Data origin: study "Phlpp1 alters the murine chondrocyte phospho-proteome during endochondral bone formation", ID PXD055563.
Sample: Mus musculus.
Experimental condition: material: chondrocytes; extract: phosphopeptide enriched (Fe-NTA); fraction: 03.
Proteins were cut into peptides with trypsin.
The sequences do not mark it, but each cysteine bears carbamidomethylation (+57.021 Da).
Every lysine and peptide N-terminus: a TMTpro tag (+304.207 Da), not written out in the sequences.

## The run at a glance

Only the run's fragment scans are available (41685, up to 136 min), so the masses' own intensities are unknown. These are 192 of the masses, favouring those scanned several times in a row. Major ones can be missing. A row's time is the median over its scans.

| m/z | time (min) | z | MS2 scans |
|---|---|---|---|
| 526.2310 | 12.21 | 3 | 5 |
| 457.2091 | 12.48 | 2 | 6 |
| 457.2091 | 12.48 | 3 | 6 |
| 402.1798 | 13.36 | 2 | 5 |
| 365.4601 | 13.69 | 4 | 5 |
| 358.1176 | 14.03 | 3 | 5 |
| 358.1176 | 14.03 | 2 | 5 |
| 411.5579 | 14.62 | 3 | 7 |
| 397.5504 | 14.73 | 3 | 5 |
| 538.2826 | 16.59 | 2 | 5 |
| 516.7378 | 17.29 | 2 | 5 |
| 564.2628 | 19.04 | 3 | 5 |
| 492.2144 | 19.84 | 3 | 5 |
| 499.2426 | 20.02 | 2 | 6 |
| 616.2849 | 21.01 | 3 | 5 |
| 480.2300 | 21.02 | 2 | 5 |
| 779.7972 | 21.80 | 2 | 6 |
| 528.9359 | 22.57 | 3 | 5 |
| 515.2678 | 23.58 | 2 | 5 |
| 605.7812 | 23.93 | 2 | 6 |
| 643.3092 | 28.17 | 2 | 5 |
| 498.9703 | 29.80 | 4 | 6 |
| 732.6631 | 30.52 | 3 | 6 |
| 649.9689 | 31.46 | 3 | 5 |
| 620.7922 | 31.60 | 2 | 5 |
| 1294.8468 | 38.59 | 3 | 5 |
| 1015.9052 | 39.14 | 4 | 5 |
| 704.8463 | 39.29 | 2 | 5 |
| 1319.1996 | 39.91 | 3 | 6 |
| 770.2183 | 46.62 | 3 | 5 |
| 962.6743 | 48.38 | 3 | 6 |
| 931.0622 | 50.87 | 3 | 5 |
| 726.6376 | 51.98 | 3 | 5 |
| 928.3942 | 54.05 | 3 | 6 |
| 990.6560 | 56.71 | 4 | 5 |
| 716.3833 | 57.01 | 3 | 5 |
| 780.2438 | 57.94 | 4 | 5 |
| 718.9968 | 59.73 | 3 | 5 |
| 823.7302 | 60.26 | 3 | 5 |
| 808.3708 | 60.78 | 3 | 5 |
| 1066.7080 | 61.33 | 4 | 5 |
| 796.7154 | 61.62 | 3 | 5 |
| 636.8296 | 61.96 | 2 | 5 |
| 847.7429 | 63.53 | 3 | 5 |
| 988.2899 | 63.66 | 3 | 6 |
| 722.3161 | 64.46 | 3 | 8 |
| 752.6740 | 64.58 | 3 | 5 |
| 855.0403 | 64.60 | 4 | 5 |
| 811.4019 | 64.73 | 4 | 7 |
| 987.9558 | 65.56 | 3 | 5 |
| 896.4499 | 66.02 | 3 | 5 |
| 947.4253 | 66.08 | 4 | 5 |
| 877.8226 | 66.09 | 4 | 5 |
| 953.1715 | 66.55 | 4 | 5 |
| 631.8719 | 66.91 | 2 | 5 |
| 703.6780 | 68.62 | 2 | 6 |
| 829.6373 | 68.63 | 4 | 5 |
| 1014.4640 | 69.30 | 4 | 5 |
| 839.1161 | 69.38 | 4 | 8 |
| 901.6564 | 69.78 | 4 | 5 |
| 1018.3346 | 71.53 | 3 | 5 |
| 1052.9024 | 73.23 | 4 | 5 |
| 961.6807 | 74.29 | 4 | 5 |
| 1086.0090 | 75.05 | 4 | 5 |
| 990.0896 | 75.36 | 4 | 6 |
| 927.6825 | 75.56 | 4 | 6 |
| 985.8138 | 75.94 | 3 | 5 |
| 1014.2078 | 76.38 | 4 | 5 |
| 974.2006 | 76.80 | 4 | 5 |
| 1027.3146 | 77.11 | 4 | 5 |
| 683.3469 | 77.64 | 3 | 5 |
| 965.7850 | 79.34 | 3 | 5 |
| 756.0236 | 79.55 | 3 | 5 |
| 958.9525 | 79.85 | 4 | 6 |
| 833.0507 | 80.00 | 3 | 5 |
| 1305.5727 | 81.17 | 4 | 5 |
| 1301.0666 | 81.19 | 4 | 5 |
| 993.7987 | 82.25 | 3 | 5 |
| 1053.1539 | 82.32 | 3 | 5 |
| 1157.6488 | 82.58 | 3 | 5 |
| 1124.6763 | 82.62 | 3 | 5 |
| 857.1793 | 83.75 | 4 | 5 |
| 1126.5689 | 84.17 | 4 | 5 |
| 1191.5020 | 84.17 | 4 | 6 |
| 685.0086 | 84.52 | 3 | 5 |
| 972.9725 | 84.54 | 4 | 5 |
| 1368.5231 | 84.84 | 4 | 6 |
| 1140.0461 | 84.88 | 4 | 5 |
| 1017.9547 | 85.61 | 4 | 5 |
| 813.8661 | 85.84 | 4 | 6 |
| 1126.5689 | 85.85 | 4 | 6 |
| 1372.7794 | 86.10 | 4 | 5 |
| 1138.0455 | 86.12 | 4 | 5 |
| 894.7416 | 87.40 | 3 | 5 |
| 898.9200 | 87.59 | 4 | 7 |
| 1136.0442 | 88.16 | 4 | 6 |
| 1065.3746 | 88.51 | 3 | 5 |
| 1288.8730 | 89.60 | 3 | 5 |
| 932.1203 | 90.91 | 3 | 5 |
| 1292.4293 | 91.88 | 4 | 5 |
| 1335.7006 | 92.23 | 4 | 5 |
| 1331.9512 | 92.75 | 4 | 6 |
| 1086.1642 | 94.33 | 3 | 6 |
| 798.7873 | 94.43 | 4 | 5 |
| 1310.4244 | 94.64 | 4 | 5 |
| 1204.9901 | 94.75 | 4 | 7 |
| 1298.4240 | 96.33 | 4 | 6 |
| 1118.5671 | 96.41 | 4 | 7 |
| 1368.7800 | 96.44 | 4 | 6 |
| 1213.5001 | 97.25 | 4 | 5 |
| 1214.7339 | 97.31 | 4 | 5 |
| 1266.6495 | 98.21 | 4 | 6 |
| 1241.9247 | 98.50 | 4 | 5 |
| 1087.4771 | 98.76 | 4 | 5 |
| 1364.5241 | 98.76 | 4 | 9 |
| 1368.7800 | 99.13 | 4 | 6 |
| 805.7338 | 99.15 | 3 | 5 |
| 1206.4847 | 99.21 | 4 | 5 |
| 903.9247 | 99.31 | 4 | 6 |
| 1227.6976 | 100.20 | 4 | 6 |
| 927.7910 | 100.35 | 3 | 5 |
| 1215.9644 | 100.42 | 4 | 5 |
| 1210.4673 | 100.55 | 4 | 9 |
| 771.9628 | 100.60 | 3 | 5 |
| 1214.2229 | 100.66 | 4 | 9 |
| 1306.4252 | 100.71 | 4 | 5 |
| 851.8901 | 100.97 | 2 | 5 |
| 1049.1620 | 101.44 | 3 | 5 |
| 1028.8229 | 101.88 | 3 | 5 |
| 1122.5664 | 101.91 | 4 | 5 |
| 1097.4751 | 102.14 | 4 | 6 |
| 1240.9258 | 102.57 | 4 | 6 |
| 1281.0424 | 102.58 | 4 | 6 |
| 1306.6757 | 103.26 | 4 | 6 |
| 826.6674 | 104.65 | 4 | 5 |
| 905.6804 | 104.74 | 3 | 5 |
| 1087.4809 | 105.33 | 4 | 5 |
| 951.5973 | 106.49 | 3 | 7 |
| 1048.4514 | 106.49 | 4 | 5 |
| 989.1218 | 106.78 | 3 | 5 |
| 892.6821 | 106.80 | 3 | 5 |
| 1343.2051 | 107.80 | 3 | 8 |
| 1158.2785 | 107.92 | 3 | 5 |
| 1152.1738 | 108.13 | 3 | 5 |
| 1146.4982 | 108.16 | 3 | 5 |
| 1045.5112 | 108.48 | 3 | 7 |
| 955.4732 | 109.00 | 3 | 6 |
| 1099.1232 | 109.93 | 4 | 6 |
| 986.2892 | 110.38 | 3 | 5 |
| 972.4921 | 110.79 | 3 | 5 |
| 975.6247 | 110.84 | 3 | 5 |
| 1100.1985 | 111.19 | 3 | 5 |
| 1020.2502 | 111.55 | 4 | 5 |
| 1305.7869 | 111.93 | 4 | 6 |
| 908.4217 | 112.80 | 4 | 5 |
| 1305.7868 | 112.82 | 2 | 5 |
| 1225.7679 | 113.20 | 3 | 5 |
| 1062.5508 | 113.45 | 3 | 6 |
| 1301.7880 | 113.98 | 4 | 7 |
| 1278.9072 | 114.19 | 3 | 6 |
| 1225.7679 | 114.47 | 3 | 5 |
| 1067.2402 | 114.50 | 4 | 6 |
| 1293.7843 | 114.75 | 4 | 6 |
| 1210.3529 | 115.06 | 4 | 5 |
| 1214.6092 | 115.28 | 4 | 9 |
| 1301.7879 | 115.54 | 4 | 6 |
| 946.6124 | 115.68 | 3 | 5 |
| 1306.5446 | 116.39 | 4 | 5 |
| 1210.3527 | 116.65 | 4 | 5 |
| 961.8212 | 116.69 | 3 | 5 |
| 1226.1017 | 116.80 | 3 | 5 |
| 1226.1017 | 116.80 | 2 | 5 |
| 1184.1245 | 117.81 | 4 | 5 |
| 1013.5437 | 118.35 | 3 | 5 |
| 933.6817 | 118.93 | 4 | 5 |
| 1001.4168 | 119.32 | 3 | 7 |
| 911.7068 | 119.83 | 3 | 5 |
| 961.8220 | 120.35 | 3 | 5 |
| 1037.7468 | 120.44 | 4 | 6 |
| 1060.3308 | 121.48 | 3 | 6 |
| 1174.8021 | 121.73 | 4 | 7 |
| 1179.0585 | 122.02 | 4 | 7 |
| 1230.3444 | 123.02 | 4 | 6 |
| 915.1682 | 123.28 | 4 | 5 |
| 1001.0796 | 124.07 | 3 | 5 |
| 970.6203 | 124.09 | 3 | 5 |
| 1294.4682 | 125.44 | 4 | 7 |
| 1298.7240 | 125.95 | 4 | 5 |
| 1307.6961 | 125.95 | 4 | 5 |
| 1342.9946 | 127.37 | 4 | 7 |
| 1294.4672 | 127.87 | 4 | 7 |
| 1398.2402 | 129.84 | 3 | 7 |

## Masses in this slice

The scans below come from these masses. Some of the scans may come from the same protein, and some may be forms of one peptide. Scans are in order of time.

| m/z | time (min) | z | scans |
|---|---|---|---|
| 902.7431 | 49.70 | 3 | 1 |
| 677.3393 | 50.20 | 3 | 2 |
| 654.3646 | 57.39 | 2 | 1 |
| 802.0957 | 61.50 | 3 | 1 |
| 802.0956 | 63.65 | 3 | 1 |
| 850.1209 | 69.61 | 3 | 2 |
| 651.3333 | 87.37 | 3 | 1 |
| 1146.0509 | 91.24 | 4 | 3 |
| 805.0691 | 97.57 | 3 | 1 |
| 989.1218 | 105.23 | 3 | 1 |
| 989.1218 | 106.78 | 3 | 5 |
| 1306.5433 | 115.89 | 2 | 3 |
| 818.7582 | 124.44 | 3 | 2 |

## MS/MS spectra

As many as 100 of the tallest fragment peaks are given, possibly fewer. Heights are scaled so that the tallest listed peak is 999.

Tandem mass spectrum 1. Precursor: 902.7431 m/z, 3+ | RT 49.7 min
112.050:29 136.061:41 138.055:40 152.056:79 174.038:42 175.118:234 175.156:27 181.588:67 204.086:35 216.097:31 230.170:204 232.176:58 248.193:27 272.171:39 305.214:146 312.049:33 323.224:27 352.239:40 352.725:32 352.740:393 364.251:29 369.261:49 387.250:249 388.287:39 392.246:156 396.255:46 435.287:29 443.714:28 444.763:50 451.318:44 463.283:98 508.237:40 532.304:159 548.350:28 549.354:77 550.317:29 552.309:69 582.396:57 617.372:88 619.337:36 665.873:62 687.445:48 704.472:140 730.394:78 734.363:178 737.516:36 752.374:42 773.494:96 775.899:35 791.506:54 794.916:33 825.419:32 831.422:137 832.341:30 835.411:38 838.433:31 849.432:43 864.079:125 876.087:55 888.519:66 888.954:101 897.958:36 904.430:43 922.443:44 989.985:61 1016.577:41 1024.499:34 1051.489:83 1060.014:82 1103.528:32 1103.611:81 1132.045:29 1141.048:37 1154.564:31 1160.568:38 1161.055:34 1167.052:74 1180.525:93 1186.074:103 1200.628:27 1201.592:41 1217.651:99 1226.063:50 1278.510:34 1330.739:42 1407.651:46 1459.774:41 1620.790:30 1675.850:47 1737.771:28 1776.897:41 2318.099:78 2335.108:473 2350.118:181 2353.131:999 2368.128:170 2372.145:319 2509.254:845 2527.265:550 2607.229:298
Possible identities:
- SAS[Phospho]SDTSEELNSQDS[Phospho]PKR - likely
- SASS[Phospho]DTSEELNSQDS[Phospho]PKR - long shot
What each peak is (top candidate):
352.740,y3++
387.250,y4-H3PO4++
175.118,y1+
734.363,b5-H3PO4+
532.304,b3-H3PO4+
392.246,b1+
305.214,tag ion
704.472,y3+
888.954,y13-H3PO4++
1217.651,y8-H3PO4+
463.283,b2+
773.494,y4-H3PO4+
1180.525,b9-H3PO4+
1051.489,b8-H3PO4+
1103.611,y7-H3PO4+
730.394,y10-H3PO4++
552.309,y7-H3PO4++
888.519,y5-H3PO4+
665.873,y9-H3PO4++
989.985,y15-H3PO4++
444.763,y5-H3PO4++
687.445,y3-NH3+
1675.850,y12-H3PO4+
1407.651,b11-H3PO4+
922.443,b7-H3PO4+
1330.739,y9-H3PO4+
1776.897,y13-H3PO4+
1201.592,y7+
1016.577,y6-H3PO4+
1459.774,y10-H3PO4+
835.411,b6-H3PO4+
619.337,b4-H3PO4+
1278.510,b9+
794.916,y11-H3PO4++
838.433,y12-H3PO4++
832.341,b5+
435.287,a2+
364.251,a1+
1737.771,b14-H3PO4+

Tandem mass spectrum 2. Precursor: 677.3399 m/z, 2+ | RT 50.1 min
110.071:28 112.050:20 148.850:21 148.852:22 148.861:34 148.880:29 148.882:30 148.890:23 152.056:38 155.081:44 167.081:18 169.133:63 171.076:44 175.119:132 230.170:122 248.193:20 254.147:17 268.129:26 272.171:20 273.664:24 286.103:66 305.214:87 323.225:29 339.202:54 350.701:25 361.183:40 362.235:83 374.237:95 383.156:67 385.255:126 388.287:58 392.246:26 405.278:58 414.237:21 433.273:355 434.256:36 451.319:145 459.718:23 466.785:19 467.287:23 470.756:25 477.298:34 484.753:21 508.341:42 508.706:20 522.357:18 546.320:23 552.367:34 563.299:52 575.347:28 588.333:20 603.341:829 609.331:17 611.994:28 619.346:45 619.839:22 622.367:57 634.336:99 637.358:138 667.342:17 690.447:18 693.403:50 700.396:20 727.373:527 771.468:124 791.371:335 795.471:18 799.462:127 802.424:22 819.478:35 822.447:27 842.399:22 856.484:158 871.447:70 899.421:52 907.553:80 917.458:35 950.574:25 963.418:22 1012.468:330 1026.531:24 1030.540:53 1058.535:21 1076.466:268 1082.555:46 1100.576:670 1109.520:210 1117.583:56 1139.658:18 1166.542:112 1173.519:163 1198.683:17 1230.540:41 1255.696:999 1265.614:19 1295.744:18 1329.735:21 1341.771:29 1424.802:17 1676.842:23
Possible identities:
- EEAPAS[Phospho]PLR - likely
What each peak is:
175.119,y1+
385.255,y3+
634.336,b3+
305.214,tag ion
871.447,b6-H3PO4+
622.367,y6-H3PO4+
563.299,b2+
693.403,y7-H3PO4+
434.256,b1+
822.447,y8-H3PO4+
802.424,b5+

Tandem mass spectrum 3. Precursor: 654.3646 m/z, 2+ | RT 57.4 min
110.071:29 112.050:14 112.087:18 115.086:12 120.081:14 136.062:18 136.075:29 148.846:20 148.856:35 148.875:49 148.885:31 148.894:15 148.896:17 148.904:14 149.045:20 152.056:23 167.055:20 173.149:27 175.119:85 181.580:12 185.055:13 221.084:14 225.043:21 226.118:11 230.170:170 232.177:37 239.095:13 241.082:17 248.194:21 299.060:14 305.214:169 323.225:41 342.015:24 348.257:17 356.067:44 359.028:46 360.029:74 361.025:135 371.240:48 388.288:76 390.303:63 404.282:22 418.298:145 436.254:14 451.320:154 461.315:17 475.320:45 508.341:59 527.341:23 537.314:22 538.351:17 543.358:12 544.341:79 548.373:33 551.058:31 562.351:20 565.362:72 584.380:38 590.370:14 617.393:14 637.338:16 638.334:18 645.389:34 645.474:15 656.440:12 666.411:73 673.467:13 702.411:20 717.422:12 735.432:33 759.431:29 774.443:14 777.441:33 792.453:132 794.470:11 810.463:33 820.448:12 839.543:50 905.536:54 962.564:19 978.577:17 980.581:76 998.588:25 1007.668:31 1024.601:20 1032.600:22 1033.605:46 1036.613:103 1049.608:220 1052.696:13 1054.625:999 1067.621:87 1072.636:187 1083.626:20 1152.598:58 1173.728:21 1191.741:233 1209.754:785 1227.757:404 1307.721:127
Possible identities:
- LGS[Phospho]TGGK - very likely
What each peak is:
305.214,tag ion
451.320,y1+
418.298,b1+
792.453,y6-H3PO4+
1307.721,precursor+
544.341,b3-H3PO4+
666.411,y4+
565.362,y3+
390.303,a1+
508.341,y2+
475.320,b2+
645.389,b4-H3PO4+
735.432,y5-H3PO4+
759.431,b6-H3PO4+
702.411,b5-H3PO4+

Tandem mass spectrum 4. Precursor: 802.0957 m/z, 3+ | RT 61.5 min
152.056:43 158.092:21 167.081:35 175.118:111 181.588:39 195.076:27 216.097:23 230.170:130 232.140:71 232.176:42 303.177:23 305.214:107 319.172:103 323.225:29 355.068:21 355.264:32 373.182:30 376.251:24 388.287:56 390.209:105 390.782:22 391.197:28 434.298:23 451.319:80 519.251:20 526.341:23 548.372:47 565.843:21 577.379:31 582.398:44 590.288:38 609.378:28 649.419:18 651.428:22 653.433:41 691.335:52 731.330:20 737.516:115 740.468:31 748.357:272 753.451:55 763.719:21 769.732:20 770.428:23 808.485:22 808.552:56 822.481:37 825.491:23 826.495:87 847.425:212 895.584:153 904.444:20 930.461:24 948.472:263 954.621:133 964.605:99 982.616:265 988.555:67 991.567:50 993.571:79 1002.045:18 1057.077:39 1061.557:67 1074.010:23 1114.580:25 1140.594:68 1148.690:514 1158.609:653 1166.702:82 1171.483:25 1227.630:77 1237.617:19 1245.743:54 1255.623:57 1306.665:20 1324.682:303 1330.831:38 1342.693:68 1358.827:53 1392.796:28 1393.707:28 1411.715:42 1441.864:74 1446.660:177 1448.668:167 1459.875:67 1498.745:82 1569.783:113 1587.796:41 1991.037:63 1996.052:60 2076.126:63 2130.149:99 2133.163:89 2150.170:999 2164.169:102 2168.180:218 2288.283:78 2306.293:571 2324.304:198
Possible identities:
- KASSPS[Phospho]PLTVGTAESQR - near certain
What each peak is:
1158.609,y11+
1148.690,b6-H3PO4+
1324.682,y13-H3PO4+
748.357,y7+
982.616,b4+
948.472,y9+
847.425,y8+
895.584,b3+
954.621,a4+
737.516,b1+
1569.783,y16-H3PO4+
175.118,y1+
305.214,tag ion
390.209,y3+
964.605,b4-H2O+
1498.745,y15-H3PO4+
1227.630,y12-H3PO4+
1140.594,y11-H2O+
1061.557,y10+
1459.875,b9-H3PO4+
808.552,b2+
1245.743,b7-H3PO4+
1358.827,b8-H3PO4+
691.335,y6+
1411.715,y14-H3PO4+
590.288,y5+
373.182,y3-NH3+
930.461,y9-H2O+
770.428,b9-H2O++
303.177,y2+
216.097,int(SQ)
808.485,b11-H3PO4++
158.092,y1-NH3+
519.251,y4+
731.330,y7-NH3+

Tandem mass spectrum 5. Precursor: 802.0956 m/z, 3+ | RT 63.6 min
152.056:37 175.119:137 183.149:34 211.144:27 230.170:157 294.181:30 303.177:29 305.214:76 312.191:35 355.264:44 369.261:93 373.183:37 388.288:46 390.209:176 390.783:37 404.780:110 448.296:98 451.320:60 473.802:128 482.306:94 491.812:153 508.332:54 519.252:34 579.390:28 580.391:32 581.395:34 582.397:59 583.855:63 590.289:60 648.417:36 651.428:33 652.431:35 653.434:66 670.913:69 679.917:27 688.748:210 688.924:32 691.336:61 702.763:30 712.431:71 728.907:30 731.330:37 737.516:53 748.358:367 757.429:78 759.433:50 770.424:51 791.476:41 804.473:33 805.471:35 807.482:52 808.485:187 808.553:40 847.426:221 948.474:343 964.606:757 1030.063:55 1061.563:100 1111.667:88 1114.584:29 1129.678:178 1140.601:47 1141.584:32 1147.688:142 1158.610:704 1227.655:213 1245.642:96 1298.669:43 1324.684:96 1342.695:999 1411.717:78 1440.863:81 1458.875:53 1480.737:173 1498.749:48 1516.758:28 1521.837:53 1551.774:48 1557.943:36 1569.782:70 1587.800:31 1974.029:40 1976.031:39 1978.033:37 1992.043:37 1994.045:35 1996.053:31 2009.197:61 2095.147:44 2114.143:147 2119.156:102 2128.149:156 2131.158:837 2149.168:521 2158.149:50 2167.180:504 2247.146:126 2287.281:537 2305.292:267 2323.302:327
Same precursor as scan 4, but 2 min later. A modification may sit on another residue here, which would move the fragments between the two sites. Recurring here: that scan's y4+, y5+, y6+, y7+, y8+, y9+, y10+ and y11+.
Possible identities:
- KASS[Phospho]PSPLTVGTAESQR - very likely
- KASSPS[Phospho]PLTVGTAESQR - long shot
What each peak is (top candidate):
1342.695,y13+
964.606,b4-H3PO4+
1158.610,y11+
748.358,y7+
948.474,y9+
847.426,y8+
808.485,b11-H3PO4++
390.209,y3+
175.119,y1+
404.780,b2++
1061.563,y10+
448.296,b3++
1324.684,y13-H2O+
1245.642,y12+
369.261,b1++
1411.717,y14-H3PO4+
305.214,tag ion
1569.782,y16-H3PO4+
691.336,y6+
590.289,y5+
737.516,b1+
770.424,b9-H2O++
1498.749,y15-H3PO4+
1140.601,y11-H2O+
808.553,b2+
731.330,y7-NH3+
373.183,y3-NH3+
312.191,int(PLT)
519.252,y4+
183.149,int(PL-CO)
1141.584,y11-NH3+
728.907,b8++
294.181,int(PLT-H2O)
303.177,y2+
679.917,b8-H3PO4++
211.144,int(PL)

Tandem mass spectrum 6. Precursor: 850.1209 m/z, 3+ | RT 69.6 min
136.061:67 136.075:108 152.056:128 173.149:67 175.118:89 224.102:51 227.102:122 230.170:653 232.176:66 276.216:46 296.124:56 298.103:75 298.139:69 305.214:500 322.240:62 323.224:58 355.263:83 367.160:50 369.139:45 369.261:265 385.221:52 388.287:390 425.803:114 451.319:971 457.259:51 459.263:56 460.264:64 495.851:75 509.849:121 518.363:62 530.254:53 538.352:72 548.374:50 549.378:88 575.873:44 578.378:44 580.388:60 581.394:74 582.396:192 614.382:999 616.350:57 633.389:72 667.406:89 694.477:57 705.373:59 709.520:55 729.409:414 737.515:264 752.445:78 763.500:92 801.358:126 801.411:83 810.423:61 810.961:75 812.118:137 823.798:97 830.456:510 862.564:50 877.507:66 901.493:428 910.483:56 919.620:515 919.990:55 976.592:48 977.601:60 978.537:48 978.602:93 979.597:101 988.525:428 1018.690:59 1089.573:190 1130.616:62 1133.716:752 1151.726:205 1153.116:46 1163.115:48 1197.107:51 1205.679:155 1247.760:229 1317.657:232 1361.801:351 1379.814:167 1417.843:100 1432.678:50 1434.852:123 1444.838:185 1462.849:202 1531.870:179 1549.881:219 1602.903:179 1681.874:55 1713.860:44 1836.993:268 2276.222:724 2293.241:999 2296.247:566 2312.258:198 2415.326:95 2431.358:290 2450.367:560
Possible identities:
- KLS[Phospho]VDNNTSATDYK - near certain
What each peak is:
614.382,y2+
451.319,y1+
1133.716,b5-H3PO4+
919.620,b3-H3PO4+
830.456,y4+
305.214,tag ion
988.525,y6+
901.493,y5+
729.409,y3+
1361.801,b7-H3PO4+
1836.993,b12-H3PO4+
369.261,b1++
737.515,b1+
1317.657,y9+
1247.760,b6-H3PO4+
1549.881,b9-H3PO4+
1462.849,b8-H3PO4+
1089.573,y7+
509.849,b4-H3PO4++
425.803,b2++
136.075,Y immonium
810.961,b10-H3PO4++
1018.690,b4-H3PO4+
616.350,b5++
910.483,b11++
709.520,a1+
1432.678,y10+
1713.860,y13-H3PO4+

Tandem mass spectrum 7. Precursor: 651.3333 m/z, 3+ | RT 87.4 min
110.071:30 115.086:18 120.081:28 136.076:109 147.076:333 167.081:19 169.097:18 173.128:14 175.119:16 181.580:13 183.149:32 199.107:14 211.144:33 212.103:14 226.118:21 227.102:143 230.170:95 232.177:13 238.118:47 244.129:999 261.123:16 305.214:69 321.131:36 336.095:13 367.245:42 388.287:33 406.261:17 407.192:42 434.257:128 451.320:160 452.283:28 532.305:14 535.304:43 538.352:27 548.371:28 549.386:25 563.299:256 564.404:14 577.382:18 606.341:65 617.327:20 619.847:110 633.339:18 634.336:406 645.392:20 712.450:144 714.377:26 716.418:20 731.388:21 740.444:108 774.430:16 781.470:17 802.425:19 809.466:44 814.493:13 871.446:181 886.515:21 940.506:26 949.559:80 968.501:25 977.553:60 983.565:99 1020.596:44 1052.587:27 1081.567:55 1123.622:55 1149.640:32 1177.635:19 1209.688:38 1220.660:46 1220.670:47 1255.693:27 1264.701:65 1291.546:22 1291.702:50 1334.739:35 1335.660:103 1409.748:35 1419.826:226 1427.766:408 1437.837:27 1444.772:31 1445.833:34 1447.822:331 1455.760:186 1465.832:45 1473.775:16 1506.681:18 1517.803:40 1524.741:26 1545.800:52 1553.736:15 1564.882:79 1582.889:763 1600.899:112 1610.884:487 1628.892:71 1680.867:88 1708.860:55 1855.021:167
Possible identities:
- EEAPAS[Phospho]PLRPLYPQ - near certain
What each peak is:
244.129,y2+
1610.884,b12-H3PO4+
634.336,b3+
147.076,y1+
1447.822,b11-H3PO4+
563.299,b2+
871.446,b6-H3PO4+
227.102,y2-NH3+
434.257,b1+
136.076,Y immonium
740.444,int(PLRPLY)
1335.660,b9+
983.565,y8+
1680.867,a12+
305.214,tag ion
606.341,a3+
1708.860,b12+
1123.622,y10-H3PO4+
1545.800,b11+
1220.670,y11-H3PO4+
535.304,a2+
407.192,y3+
367.245,int(PLR)
1517.803,a11+
1334.739,b10-H3PO4+
211.144,int(PL)
183.149,int(PL-CO)
1052.587,y9-H3PO4+
968.501,b7-H3PO4+
731.388,b4+
886.515,y7+
226.118,y2-H2O+
617.327,y5+
802.425,b5+
169.097,int(AP)
577.382,int(PLRPL)
406.261,a1+
261.123,int(YP)
774.430,a5+
336.095,int(PAS[Phospho])

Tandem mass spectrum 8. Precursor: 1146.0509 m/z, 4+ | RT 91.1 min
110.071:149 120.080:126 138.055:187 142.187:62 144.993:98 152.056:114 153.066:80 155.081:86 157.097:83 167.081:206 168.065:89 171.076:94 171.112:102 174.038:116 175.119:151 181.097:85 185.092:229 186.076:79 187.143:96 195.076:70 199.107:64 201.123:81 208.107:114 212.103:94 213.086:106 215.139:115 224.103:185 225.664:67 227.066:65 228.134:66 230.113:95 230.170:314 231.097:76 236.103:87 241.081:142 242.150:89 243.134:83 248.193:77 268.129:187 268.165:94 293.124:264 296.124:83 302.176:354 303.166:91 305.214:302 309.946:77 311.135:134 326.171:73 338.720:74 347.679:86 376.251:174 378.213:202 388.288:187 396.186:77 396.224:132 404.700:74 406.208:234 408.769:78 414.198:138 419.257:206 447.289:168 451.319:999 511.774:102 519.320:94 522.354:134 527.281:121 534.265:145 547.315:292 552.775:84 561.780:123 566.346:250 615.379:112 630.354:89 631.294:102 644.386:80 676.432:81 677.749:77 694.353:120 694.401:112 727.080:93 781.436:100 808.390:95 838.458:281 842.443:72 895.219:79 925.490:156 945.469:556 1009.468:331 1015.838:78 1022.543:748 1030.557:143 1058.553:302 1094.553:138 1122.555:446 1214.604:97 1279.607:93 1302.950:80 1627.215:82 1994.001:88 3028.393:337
Possible identities:
- NQM[Oxidation]GGSNISS[Phospho]PGLQPSTQLSNLGSTETLEETPSGSQDK - long shot
- NQM[Oxidation]GGSNISSPGLQPSTQLSNLGSTETLEET[Phospho]PSGSQDK - long shot
- NQM[Oxidation]GGSNISSPGLQPS[Phospho]TQLSNLGSTETLEETPSGSQDK - long shot
- NQM[Oxidation]GGSNISSPGLQPSTQLS[Phospho]NLGSTETLEETPSGSQDK - long shot
What each peak is (top candidate):
451.319,y1+
1022.543,y7+
945.469,b7-CH4SO+
1122.555,b8+
1009.468,b7+
305.214,tag ion
1058.553,b8-CH4SO+
547.315,b2+
838.458,y5+
566.346,y2+
419.257,b1+
925.490,y6+
1094.553,a8+
414.198,int(QPST)
396.224,int(PGLQ)
527.281,int(PSTQL)
694.353,b3+
694.401,y3+
511.774,y7++
781.436,y4+
808.390,b5+
268.165,int(PGL)
519.320,a2+
630.354,b3-CH4SO+

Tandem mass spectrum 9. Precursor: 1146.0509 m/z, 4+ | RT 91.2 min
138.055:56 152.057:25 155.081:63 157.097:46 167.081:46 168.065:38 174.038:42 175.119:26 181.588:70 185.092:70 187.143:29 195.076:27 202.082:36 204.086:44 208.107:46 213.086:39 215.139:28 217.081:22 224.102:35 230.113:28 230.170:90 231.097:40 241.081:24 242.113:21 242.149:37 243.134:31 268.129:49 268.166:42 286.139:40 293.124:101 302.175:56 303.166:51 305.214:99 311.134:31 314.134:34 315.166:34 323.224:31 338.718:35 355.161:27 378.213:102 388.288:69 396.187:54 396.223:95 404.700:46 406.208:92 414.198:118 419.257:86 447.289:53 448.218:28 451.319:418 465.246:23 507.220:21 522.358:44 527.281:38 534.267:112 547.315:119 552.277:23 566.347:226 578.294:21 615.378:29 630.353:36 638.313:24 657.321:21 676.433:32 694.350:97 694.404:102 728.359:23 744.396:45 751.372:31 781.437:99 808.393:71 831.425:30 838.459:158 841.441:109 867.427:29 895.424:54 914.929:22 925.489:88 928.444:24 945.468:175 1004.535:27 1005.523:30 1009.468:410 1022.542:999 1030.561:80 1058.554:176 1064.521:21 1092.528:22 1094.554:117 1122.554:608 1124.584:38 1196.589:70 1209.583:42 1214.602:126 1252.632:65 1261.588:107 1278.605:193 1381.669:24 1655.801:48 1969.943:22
Possible identities:
- NQM[Oxidation]GGSNISS[Phospho]PGLQPSTQLSNLGSTETLEETPSGSQDK - toss-up
- NQM[Oxidation]GGSNISSPGLQPSTQLS[Phospho]NLGSTETLEETPSGSQDK - long shot
- NQM[Oxidation]GGSNISSPGLQPS[Phospho]TQLSNLGSTETLEETPSGSQDK - long shot
- NQM[Oxidation]GGSNISSPGLQPST[Phospho]QLSNLGSTETLEETPSGSQDK - long shot
What each peak is (top candidate):
1022.542,y7+
1122.554,b8+
451.319,y1+
1009.468,b7+
566.347,y2+
1278.605,b10-H3PO4+
1058.554,b8-CH4SO+
945.468,b7-CH4SO+
838.459,y5+
547.315,b2+
414.198,int(QPST)
1094.554,a8+
694.404,y3+
781.437,y4+
305.214,tag ion
694.350,b3+
396.223,int(PGLQ)
925.489,y6+
419.257,b1+
808.393,b5+
185.092,int(PS)
1252.632,y9+
155.081,int(PG)
895.424,b6+
268.129,int(PST-H2O)
157.097,int(PS-CO)
167.081,int(PS-H2O)
744.396,b5-CH4SO+
1209.583,b9+
268.166,int(PGL)
231.097,int(TE)
286.139,int(PST)
213.086,int(TE-H2O)
527.281,int(PSTQL)
242.149,int(LQ)
202.082,int(SN)
630.353,b3-CH4SO+
224.102,int(PSG-H2O)
315.166,int(SNI)
751.372,b4+
243.134,int(LE)
831.425,b6-CH4SO+
1005.523,y7-NH3+
187.143,int(TL-CO)
867.427,a6+
230.113,int(TQ)
215.139,int(TL)
1004.535,y7-H2O+
1381.669,y10+
1969.943,y16+
242.113,int(PSG)

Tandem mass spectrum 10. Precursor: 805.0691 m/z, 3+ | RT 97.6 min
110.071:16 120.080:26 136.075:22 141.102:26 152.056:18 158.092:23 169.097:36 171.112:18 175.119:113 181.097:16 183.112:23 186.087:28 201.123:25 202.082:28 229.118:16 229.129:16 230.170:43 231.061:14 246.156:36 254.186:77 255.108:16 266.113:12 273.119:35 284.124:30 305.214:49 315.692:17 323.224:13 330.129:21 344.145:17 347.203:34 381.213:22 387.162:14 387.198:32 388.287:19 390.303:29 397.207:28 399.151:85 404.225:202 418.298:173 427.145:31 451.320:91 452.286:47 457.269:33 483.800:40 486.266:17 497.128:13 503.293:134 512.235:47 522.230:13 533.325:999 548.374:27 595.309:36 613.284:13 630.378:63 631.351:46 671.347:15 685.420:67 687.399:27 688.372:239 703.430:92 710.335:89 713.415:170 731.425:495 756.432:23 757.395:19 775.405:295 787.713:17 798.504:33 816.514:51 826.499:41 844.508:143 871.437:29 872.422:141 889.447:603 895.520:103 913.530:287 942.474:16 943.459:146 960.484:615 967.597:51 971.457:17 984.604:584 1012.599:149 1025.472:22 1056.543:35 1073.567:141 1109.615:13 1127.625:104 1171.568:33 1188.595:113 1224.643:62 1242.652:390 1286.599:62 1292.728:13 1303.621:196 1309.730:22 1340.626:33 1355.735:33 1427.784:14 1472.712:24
Possible identities:
- LDPTLS[Phospho]VDDLANSGQVGTAR - near certain
What each peak is:
533.325,b2+
960.484,y10+
889.447,y9+
731.425,b4+
1242.652,b9-H3PO4+
775.405,y8+
913.530,b6-H3PO4+
688.372,y7+
404.225,y4+
1303.621,y13+
418.298,b1+
713.415,b4-H2O+
1012.599,b7-H3PO4+
943.459,y10-NH3+
844.508,b5+
1073.567,y11+
872.422,y9-NH3+
503.293,y5+
1188.595,y12+
175.119,y1+
1127.625,b8-H3PO4+
703.430,a4+
630.378,b3+
1286.599,y13-NH3+
816.514,a5+
305.214,tag ion
631.351,y6+
826.499,b5-H2O+
246.156,y2+
273.119,int(ANS)
1056.543,y11-NH3+
347.203,y3+
1171.568,y12-NH3+
1340.626,b9+
1355.735,b10-H3PO4+
387.198,y4-NH3+
390.303,a1+
871.437,y9-H2O+
202.082,int(NS)
186.087,int(AN)
201.123,int(DL-CO)
158.092,y1-NH3+
330.129,int(VDD)
757.395,y8-H2O+
486.266,y5-NH3+
344.145,int(DDL)
229.118,int(DL)
255.108,int(ANS-H2O)
229.129,y2-NH3+
942.474,y10-H2O+
671.347,y7-NH3+
231.061,int(DD)
387.162,int(NSGQ)
497.128,int(S[Phospho]VDD)

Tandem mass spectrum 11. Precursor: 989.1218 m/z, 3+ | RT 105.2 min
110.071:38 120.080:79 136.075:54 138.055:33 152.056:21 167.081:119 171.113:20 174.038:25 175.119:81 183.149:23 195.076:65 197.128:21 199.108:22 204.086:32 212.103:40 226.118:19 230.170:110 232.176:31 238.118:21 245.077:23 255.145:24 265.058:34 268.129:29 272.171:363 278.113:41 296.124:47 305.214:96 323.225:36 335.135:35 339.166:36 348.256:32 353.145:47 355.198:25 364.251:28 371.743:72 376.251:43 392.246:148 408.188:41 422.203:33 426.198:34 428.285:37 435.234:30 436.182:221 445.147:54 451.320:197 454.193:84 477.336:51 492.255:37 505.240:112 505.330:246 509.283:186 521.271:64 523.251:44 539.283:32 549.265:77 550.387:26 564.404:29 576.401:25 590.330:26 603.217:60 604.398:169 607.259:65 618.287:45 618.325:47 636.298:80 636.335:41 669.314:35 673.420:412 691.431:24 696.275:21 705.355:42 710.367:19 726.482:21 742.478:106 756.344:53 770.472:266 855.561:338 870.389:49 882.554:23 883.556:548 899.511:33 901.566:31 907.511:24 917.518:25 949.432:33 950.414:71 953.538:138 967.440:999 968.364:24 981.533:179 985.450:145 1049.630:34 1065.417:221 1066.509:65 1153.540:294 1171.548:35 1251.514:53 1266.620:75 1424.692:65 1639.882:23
Possible identities:
- SLVS[Phospho]PIPS[Phospho]PTGTISVPNSCPAS[Phospho]PR - very likely
- SLVS[Phospho]PIPSPT[Phospho]GTISVPNSCPAS[Phospho]PR - long shot
What each peak is (top candidate):
967.440,y9-H3PO4+
883.556,b6-H3PO4+
673.420,b4-H3PO4+
272.171,y2+
1153.540,y11-H3PO4+
770.472,b5-H3PO4+
505.330,b2+
1065.417,y9+
509.283,y5-H3PO4+
981.533,b6+
604.398,b3+
392.246,b1+
953.538,a6+
305.214,tag ion
175.119,y1+
1266.620,y12-H3PO4+
607.259,y5+
1066.509,y10-H3PO4+
1424.692,y14-H3PO4+
1251.514,y11+
756.344,y7-H3PO4+
477.336,a2+
870.389,y8-H3PO4+
212.103,int(PN)
669.314,y6-H3PO4+
265.058,int(S[Phospho]P)
364.251,a1+
576.401,a3+
968.364,y8+
255.145,y2-NH3+
199.108,int(PT)
197.128,int(VP)
171.113,int(PT-CO)

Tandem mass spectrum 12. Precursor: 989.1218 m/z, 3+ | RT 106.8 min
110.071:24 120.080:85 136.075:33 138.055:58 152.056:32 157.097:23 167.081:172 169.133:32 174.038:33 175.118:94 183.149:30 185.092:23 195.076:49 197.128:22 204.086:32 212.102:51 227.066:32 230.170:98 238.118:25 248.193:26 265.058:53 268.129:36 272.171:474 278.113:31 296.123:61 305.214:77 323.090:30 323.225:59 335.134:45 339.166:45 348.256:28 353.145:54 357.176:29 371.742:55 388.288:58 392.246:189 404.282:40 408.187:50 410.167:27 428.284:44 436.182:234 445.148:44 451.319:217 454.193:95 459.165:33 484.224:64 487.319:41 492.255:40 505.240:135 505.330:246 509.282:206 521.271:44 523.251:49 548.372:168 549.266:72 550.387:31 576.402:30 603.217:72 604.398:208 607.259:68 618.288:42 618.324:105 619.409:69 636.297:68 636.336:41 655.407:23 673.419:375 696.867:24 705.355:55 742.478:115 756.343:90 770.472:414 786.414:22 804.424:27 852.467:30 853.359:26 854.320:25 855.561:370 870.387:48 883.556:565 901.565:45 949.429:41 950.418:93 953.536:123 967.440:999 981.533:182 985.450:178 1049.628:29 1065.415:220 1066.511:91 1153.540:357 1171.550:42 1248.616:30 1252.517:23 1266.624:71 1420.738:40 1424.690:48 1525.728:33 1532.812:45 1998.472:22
The same precursor as scan 11, but 2 min later. The peaks in common include that scan's b1+, b2+, b3+, b6+, y1+, y2+, y5+ and y9+.
Possible identities:
- SLVS[Phospho]PIPS[Phospho]PTGTISVPNSCPAS[Phospho]PR - very likely
What each peak is:
967.440,y9-H3PO4+
883.556,b6-H3PO4+
272.171,y2+
770.472,b5-H3PO4+
673.419,b4-H3PO4+
1153.540,y11-H3PO4+
505.330,b2+
1065.415,y9+
604.398,b3+
509.282,y5-H3PO4+
392.246,b1+
981.533,b6+
953.536,a6+
175.118,y1+
1066.511,y10-H3PO4+
756.343,y7-H3PO4+
305.214,tag ion
1266.624,y12-H3PO4+
607.259,y5+
484.224,y9-H3PO4++
265.058,int(S[Phospho]P)
212.102,int(PN)
1424.690,y14-H3PO4+
870.387,y8-H3PO4+
487.319,b2-H2O+
459.165,int(PNSC)
1525.728,y15-H3PO4+
169.133,int(VP-CO)
576.402,a3+
357.176,int(PTGT)
854.320,y7+
197.128,int(VP)

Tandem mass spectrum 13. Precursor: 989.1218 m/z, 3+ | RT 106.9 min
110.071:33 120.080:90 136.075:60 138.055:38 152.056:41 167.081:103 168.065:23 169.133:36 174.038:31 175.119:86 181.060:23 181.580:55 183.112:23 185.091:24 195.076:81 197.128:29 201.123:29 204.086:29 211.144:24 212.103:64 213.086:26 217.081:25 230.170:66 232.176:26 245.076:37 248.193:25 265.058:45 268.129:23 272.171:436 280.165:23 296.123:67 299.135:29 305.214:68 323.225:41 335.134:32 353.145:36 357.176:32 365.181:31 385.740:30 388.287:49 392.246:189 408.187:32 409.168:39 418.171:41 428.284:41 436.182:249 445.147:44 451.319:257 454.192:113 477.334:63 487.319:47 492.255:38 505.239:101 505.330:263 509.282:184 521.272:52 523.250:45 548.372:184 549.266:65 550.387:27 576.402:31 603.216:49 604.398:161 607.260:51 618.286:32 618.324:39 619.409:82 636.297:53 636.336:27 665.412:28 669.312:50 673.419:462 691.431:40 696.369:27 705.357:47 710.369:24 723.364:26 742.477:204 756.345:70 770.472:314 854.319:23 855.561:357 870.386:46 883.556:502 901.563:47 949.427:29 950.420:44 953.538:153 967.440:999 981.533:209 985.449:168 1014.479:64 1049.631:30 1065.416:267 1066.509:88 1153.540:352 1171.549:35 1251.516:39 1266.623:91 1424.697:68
The same precursor as scan 11, but 2 min later. Shared peaks include scan 11's b2+, b3+, b6+, y1+, y2+, y5+, y9+ and y11+.
Possible identities:
- SLVS[Phospho]PIPS[Phospho]PTGTISVPNSCPAS[Phospho]PR - very likely
- SLVS[Phospho]PIPSPT[Phospho]GTISVPNSCPAS[Phospho]PR - long shot
What each peak is (top candidate):
967.440,y9-H3PO4+
883.556,b6-H3PO4+
673.419,b4-H3PO4+
272.171,y2+
1153.540,y11-H3PO4+
770.472,b5-H3PO4+
1065.416,y9+
505.330,b2+
981.533,b6+
392.246,b1+
509.282,y5-H3PO4+
604.398,b3+
953.538,a6+
1266.623,y12-H3PO4+
1066.509,y10-H3PO4+
175.119,y1+
756.345,y7-H3PO4+
1424.697,y14-H3PO4+
305.214,tag ion
212.103,int(PN)
477.334,a2+
607.260,y5+
669.312,y6-H3PO4+
487.319,b2-H2O+
870.386,y8-H3PO4+
265.058,int(S[Phospho]P)
1251.516,y11+
169.133,int(VP-CO)
357.176,int(PTGT)
576.402,a3+
299.135,int(PNS)
197.128,int(VP)
201.123,int(IS)
211.144,int(PI)
854.319,y7+
183.112,int(IS-H2O)

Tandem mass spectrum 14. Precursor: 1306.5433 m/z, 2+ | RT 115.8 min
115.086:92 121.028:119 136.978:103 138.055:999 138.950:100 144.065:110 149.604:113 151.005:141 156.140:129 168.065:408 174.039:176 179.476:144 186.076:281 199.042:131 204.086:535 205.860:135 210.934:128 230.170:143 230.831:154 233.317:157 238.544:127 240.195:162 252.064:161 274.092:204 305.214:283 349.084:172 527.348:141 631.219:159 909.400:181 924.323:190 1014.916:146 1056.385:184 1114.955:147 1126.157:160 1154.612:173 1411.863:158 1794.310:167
Possible identities:
- NCSCNGTTWRFSGQS[Phospho]YM[Oxidation]R - long shot
- NCSCNGTTWRFS[Phospho]GQSYM[Oxidation]R - long shot
- NCS[Phospho]CNGTTWRFSGQSYM[Oxidation]R - long shot
- NCSCNGTTWRFSGQSY[Phospho]M[Oxidation]R - long shot
What each peak is (top candidate):
305.214,tag ion
924.323,y7+

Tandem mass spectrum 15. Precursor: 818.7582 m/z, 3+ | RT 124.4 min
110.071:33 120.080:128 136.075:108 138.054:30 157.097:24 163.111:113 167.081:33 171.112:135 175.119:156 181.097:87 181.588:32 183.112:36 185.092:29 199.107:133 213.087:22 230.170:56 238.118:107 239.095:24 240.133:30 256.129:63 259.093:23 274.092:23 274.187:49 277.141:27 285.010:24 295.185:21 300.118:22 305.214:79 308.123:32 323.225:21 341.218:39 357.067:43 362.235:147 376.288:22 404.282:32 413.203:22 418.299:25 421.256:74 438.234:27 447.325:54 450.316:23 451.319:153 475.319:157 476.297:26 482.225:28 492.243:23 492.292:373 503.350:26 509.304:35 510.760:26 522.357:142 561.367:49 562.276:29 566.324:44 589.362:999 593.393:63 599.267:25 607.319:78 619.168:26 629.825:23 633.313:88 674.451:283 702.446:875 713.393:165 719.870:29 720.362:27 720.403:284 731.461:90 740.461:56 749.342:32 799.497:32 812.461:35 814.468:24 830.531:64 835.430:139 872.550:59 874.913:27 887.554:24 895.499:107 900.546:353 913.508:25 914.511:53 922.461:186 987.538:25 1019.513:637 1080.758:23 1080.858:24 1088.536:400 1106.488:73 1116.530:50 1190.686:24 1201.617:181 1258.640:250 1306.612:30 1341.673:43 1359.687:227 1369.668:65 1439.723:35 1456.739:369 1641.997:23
Possible identities:
- GINLPTPTGLS[Phospho]PSDLDAFVR - near certain
What each peak is:
589.362,b3+
702.446,b4+
1019.513,y9+
1088.536,y10-H3PO4+
492.292,y4+
1456.739,y14-H3PO4+
900.546,b6+
720.403,y6+
674.451,a4+
1258.640,y12-H3PO4+
1359.687,y13-H3PO4+
922.461,y8+
1201.617,y11-H3PO4+
475.319,b2+
175.119,y1+
362.235,b1+
835.430,y7+
171.112,int(GL)
199.107,int(PT)
120.080,F immonium
238.118,int(PTG-H2O)
181.097,int(PT-H2O)
305.214,tag ion
607.319,y5+
421.256,y3+
256.129,int(PTG)
872.550,a6+
447.325,a2+
561.367,a3+
274.187,y2+
341.218,int(INL)
167.081,int(PS-H2O)
799.497,b5+
185.092,int(PS)
599.267,int(PSDLDA)
157.097,int(PS-CO)
629.825,y12-H3PO4++
300.118,int(PSD)
413.203,int(PSDL)

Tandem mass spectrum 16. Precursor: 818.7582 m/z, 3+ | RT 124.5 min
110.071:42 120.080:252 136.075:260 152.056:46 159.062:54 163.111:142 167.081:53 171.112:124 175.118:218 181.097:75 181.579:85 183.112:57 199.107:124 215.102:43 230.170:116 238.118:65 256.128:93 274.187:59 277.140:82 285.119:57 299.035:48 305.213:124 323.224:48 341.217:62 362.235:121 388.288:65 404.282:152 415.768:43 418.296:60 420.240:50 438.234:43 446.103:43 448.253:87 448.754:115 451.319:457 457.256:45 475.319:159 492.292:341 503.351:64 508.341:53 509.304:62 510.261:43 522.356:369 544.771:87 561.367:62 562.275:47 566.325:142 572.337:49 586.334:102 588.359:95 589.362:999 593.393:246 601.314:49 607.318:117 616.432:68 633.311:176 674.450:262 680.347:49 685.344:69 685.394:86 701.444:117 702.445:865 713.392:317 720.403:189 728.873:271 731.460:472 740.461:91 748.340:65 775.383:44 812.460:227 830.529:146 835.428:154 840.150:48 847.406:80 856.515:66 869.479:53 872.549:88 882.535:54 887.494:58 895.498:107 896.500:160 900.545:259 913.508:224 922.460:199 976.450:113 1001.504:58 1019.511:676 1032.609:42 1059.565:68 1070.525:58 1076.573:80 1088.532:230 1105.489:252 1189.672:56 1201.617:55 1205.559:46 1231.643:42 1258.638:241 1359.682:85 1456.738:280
The same precursor as scan 15 and at about the same time. Recurring here: scan 15's y1+, y2+, y4+, y5+, y6+, y7+, y8+ and y9+.
Possible identities:
- GINLPTPTGLS[Phospho]PSDLDAFVR - near certain
What each peak is:
589.362,b3+
702.445,b4+
1019.511,y9+
492.292,y4+
1456.738,y14-H3PO4+
728.873,y14-H3PO4++
674.450,a4+
900.545,b6+
120.080,F immonium
1258.638,y12-H3PO4+
1088.532,y10-H3PO4+
175.118,y1+
922.460,y8+
720.403,y6+
475.319,b2+
835.428,y7+
171.112,int(GL)
199.107,int(PT)
305.213,tag ion
362.235,b1+
607.318,y5+
256.128,int(PTG)
872.549,a6+
544.771,y10-H3PO4++
1359.682,y13-H3PO4+
181.097,int(PT-H2O)
238.118,int(PTG-H2O)
341.217,int(INL)
561.367,a3+
274.187,y2+
1001.504,y9-H2O+
1201.617,y11-H3PO4+
882.535,b6-H2O+
601.314,y11-H3PO4++
680.347,y13-H3PO4++
572.337,b3-NH3+
510.261,y9++

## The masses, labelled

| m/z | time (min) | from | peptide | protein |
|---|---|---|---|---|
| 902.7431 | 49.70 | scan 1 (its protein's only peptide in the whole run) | SAS[Phospho]SDTSEELNSQDS[Phospho]PKR (site uncertain) | Nherf1 (rests on one peptide) |
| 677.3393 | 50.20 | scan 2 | EEAPAS[Phospho]PLR (uncertain) | Foxk1, if the peptide is right |
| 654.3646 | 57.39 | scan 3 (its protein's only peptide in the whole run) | LGS[Phospho]TGGK | Nup214 (or a close relative) (rests on one peptide) |
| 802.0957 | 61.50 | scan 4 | KASSPS[Phospho]PLTVGTAESQR | Dcp1a |
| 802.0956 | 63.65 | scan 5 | KASS[Phospho]PSPLTVGTAESQR (site uncertain) | Dcp1a |
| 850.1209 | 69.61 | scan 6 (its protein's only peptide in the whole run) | KLS[Phospho]VDNNTSATDYK | Svil (rests on one peptide) |
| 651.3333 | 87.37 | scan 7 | EEAPAS[Phospho]PLRPLYPQ | Foxk1 |
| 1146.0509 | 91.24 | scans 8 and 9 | NQM[Oxidation]GGSNISS[Phospho]PGLQPSTQLSNLGSTETLEETPSGSQDK (site uncertain) | Dcp1a |
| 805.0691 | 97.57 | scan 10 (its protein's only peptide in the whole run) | LDPTLS[Phospho]VDDLANSGQVGTAR | Tgfbr2 (rests on one peptide) |
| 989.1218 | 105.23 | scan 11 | SLVS[Phospho]PIPS[Phospho]PTGTISVPNSCPAS[Phospho]PR (site uncertain) | Foxk1 |
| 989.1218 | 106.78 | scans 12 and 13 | SLVS[Phospho]PIPS[Phospho]PTGTISVPNSCPAS[Phospho]PR | Foxk1 |
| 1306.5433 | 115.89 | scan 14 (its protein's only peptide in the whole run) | NCSCNGTTWRFSGQS[Phospho]YM[Oxidation]R (only a guess) | Fat2, if the peptide is right (rests on one peptide) |
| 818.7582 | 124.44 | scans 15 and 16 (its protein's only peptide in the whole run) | GINLPTPTGLS[Phospho]PSDLDAFVR | Cc2d1a (rests on one peptide) |

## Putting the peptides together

- Scans 4, 5 and 9: 2 peptides of mRNA-decapping enzyme 1A (Dcp1a, Q91YD3). These scans cover residues 191-228 and 540-556 of its 602 residues. Scan 8 may belong here too.
- Scans 7, 11, 12 and 13: 2 peptides of Forkhead box protein K1 (Foxk1, P42128). These scans cover residues 194-207 and 222-245 of its 719 residues. Scan 2 may belong here too.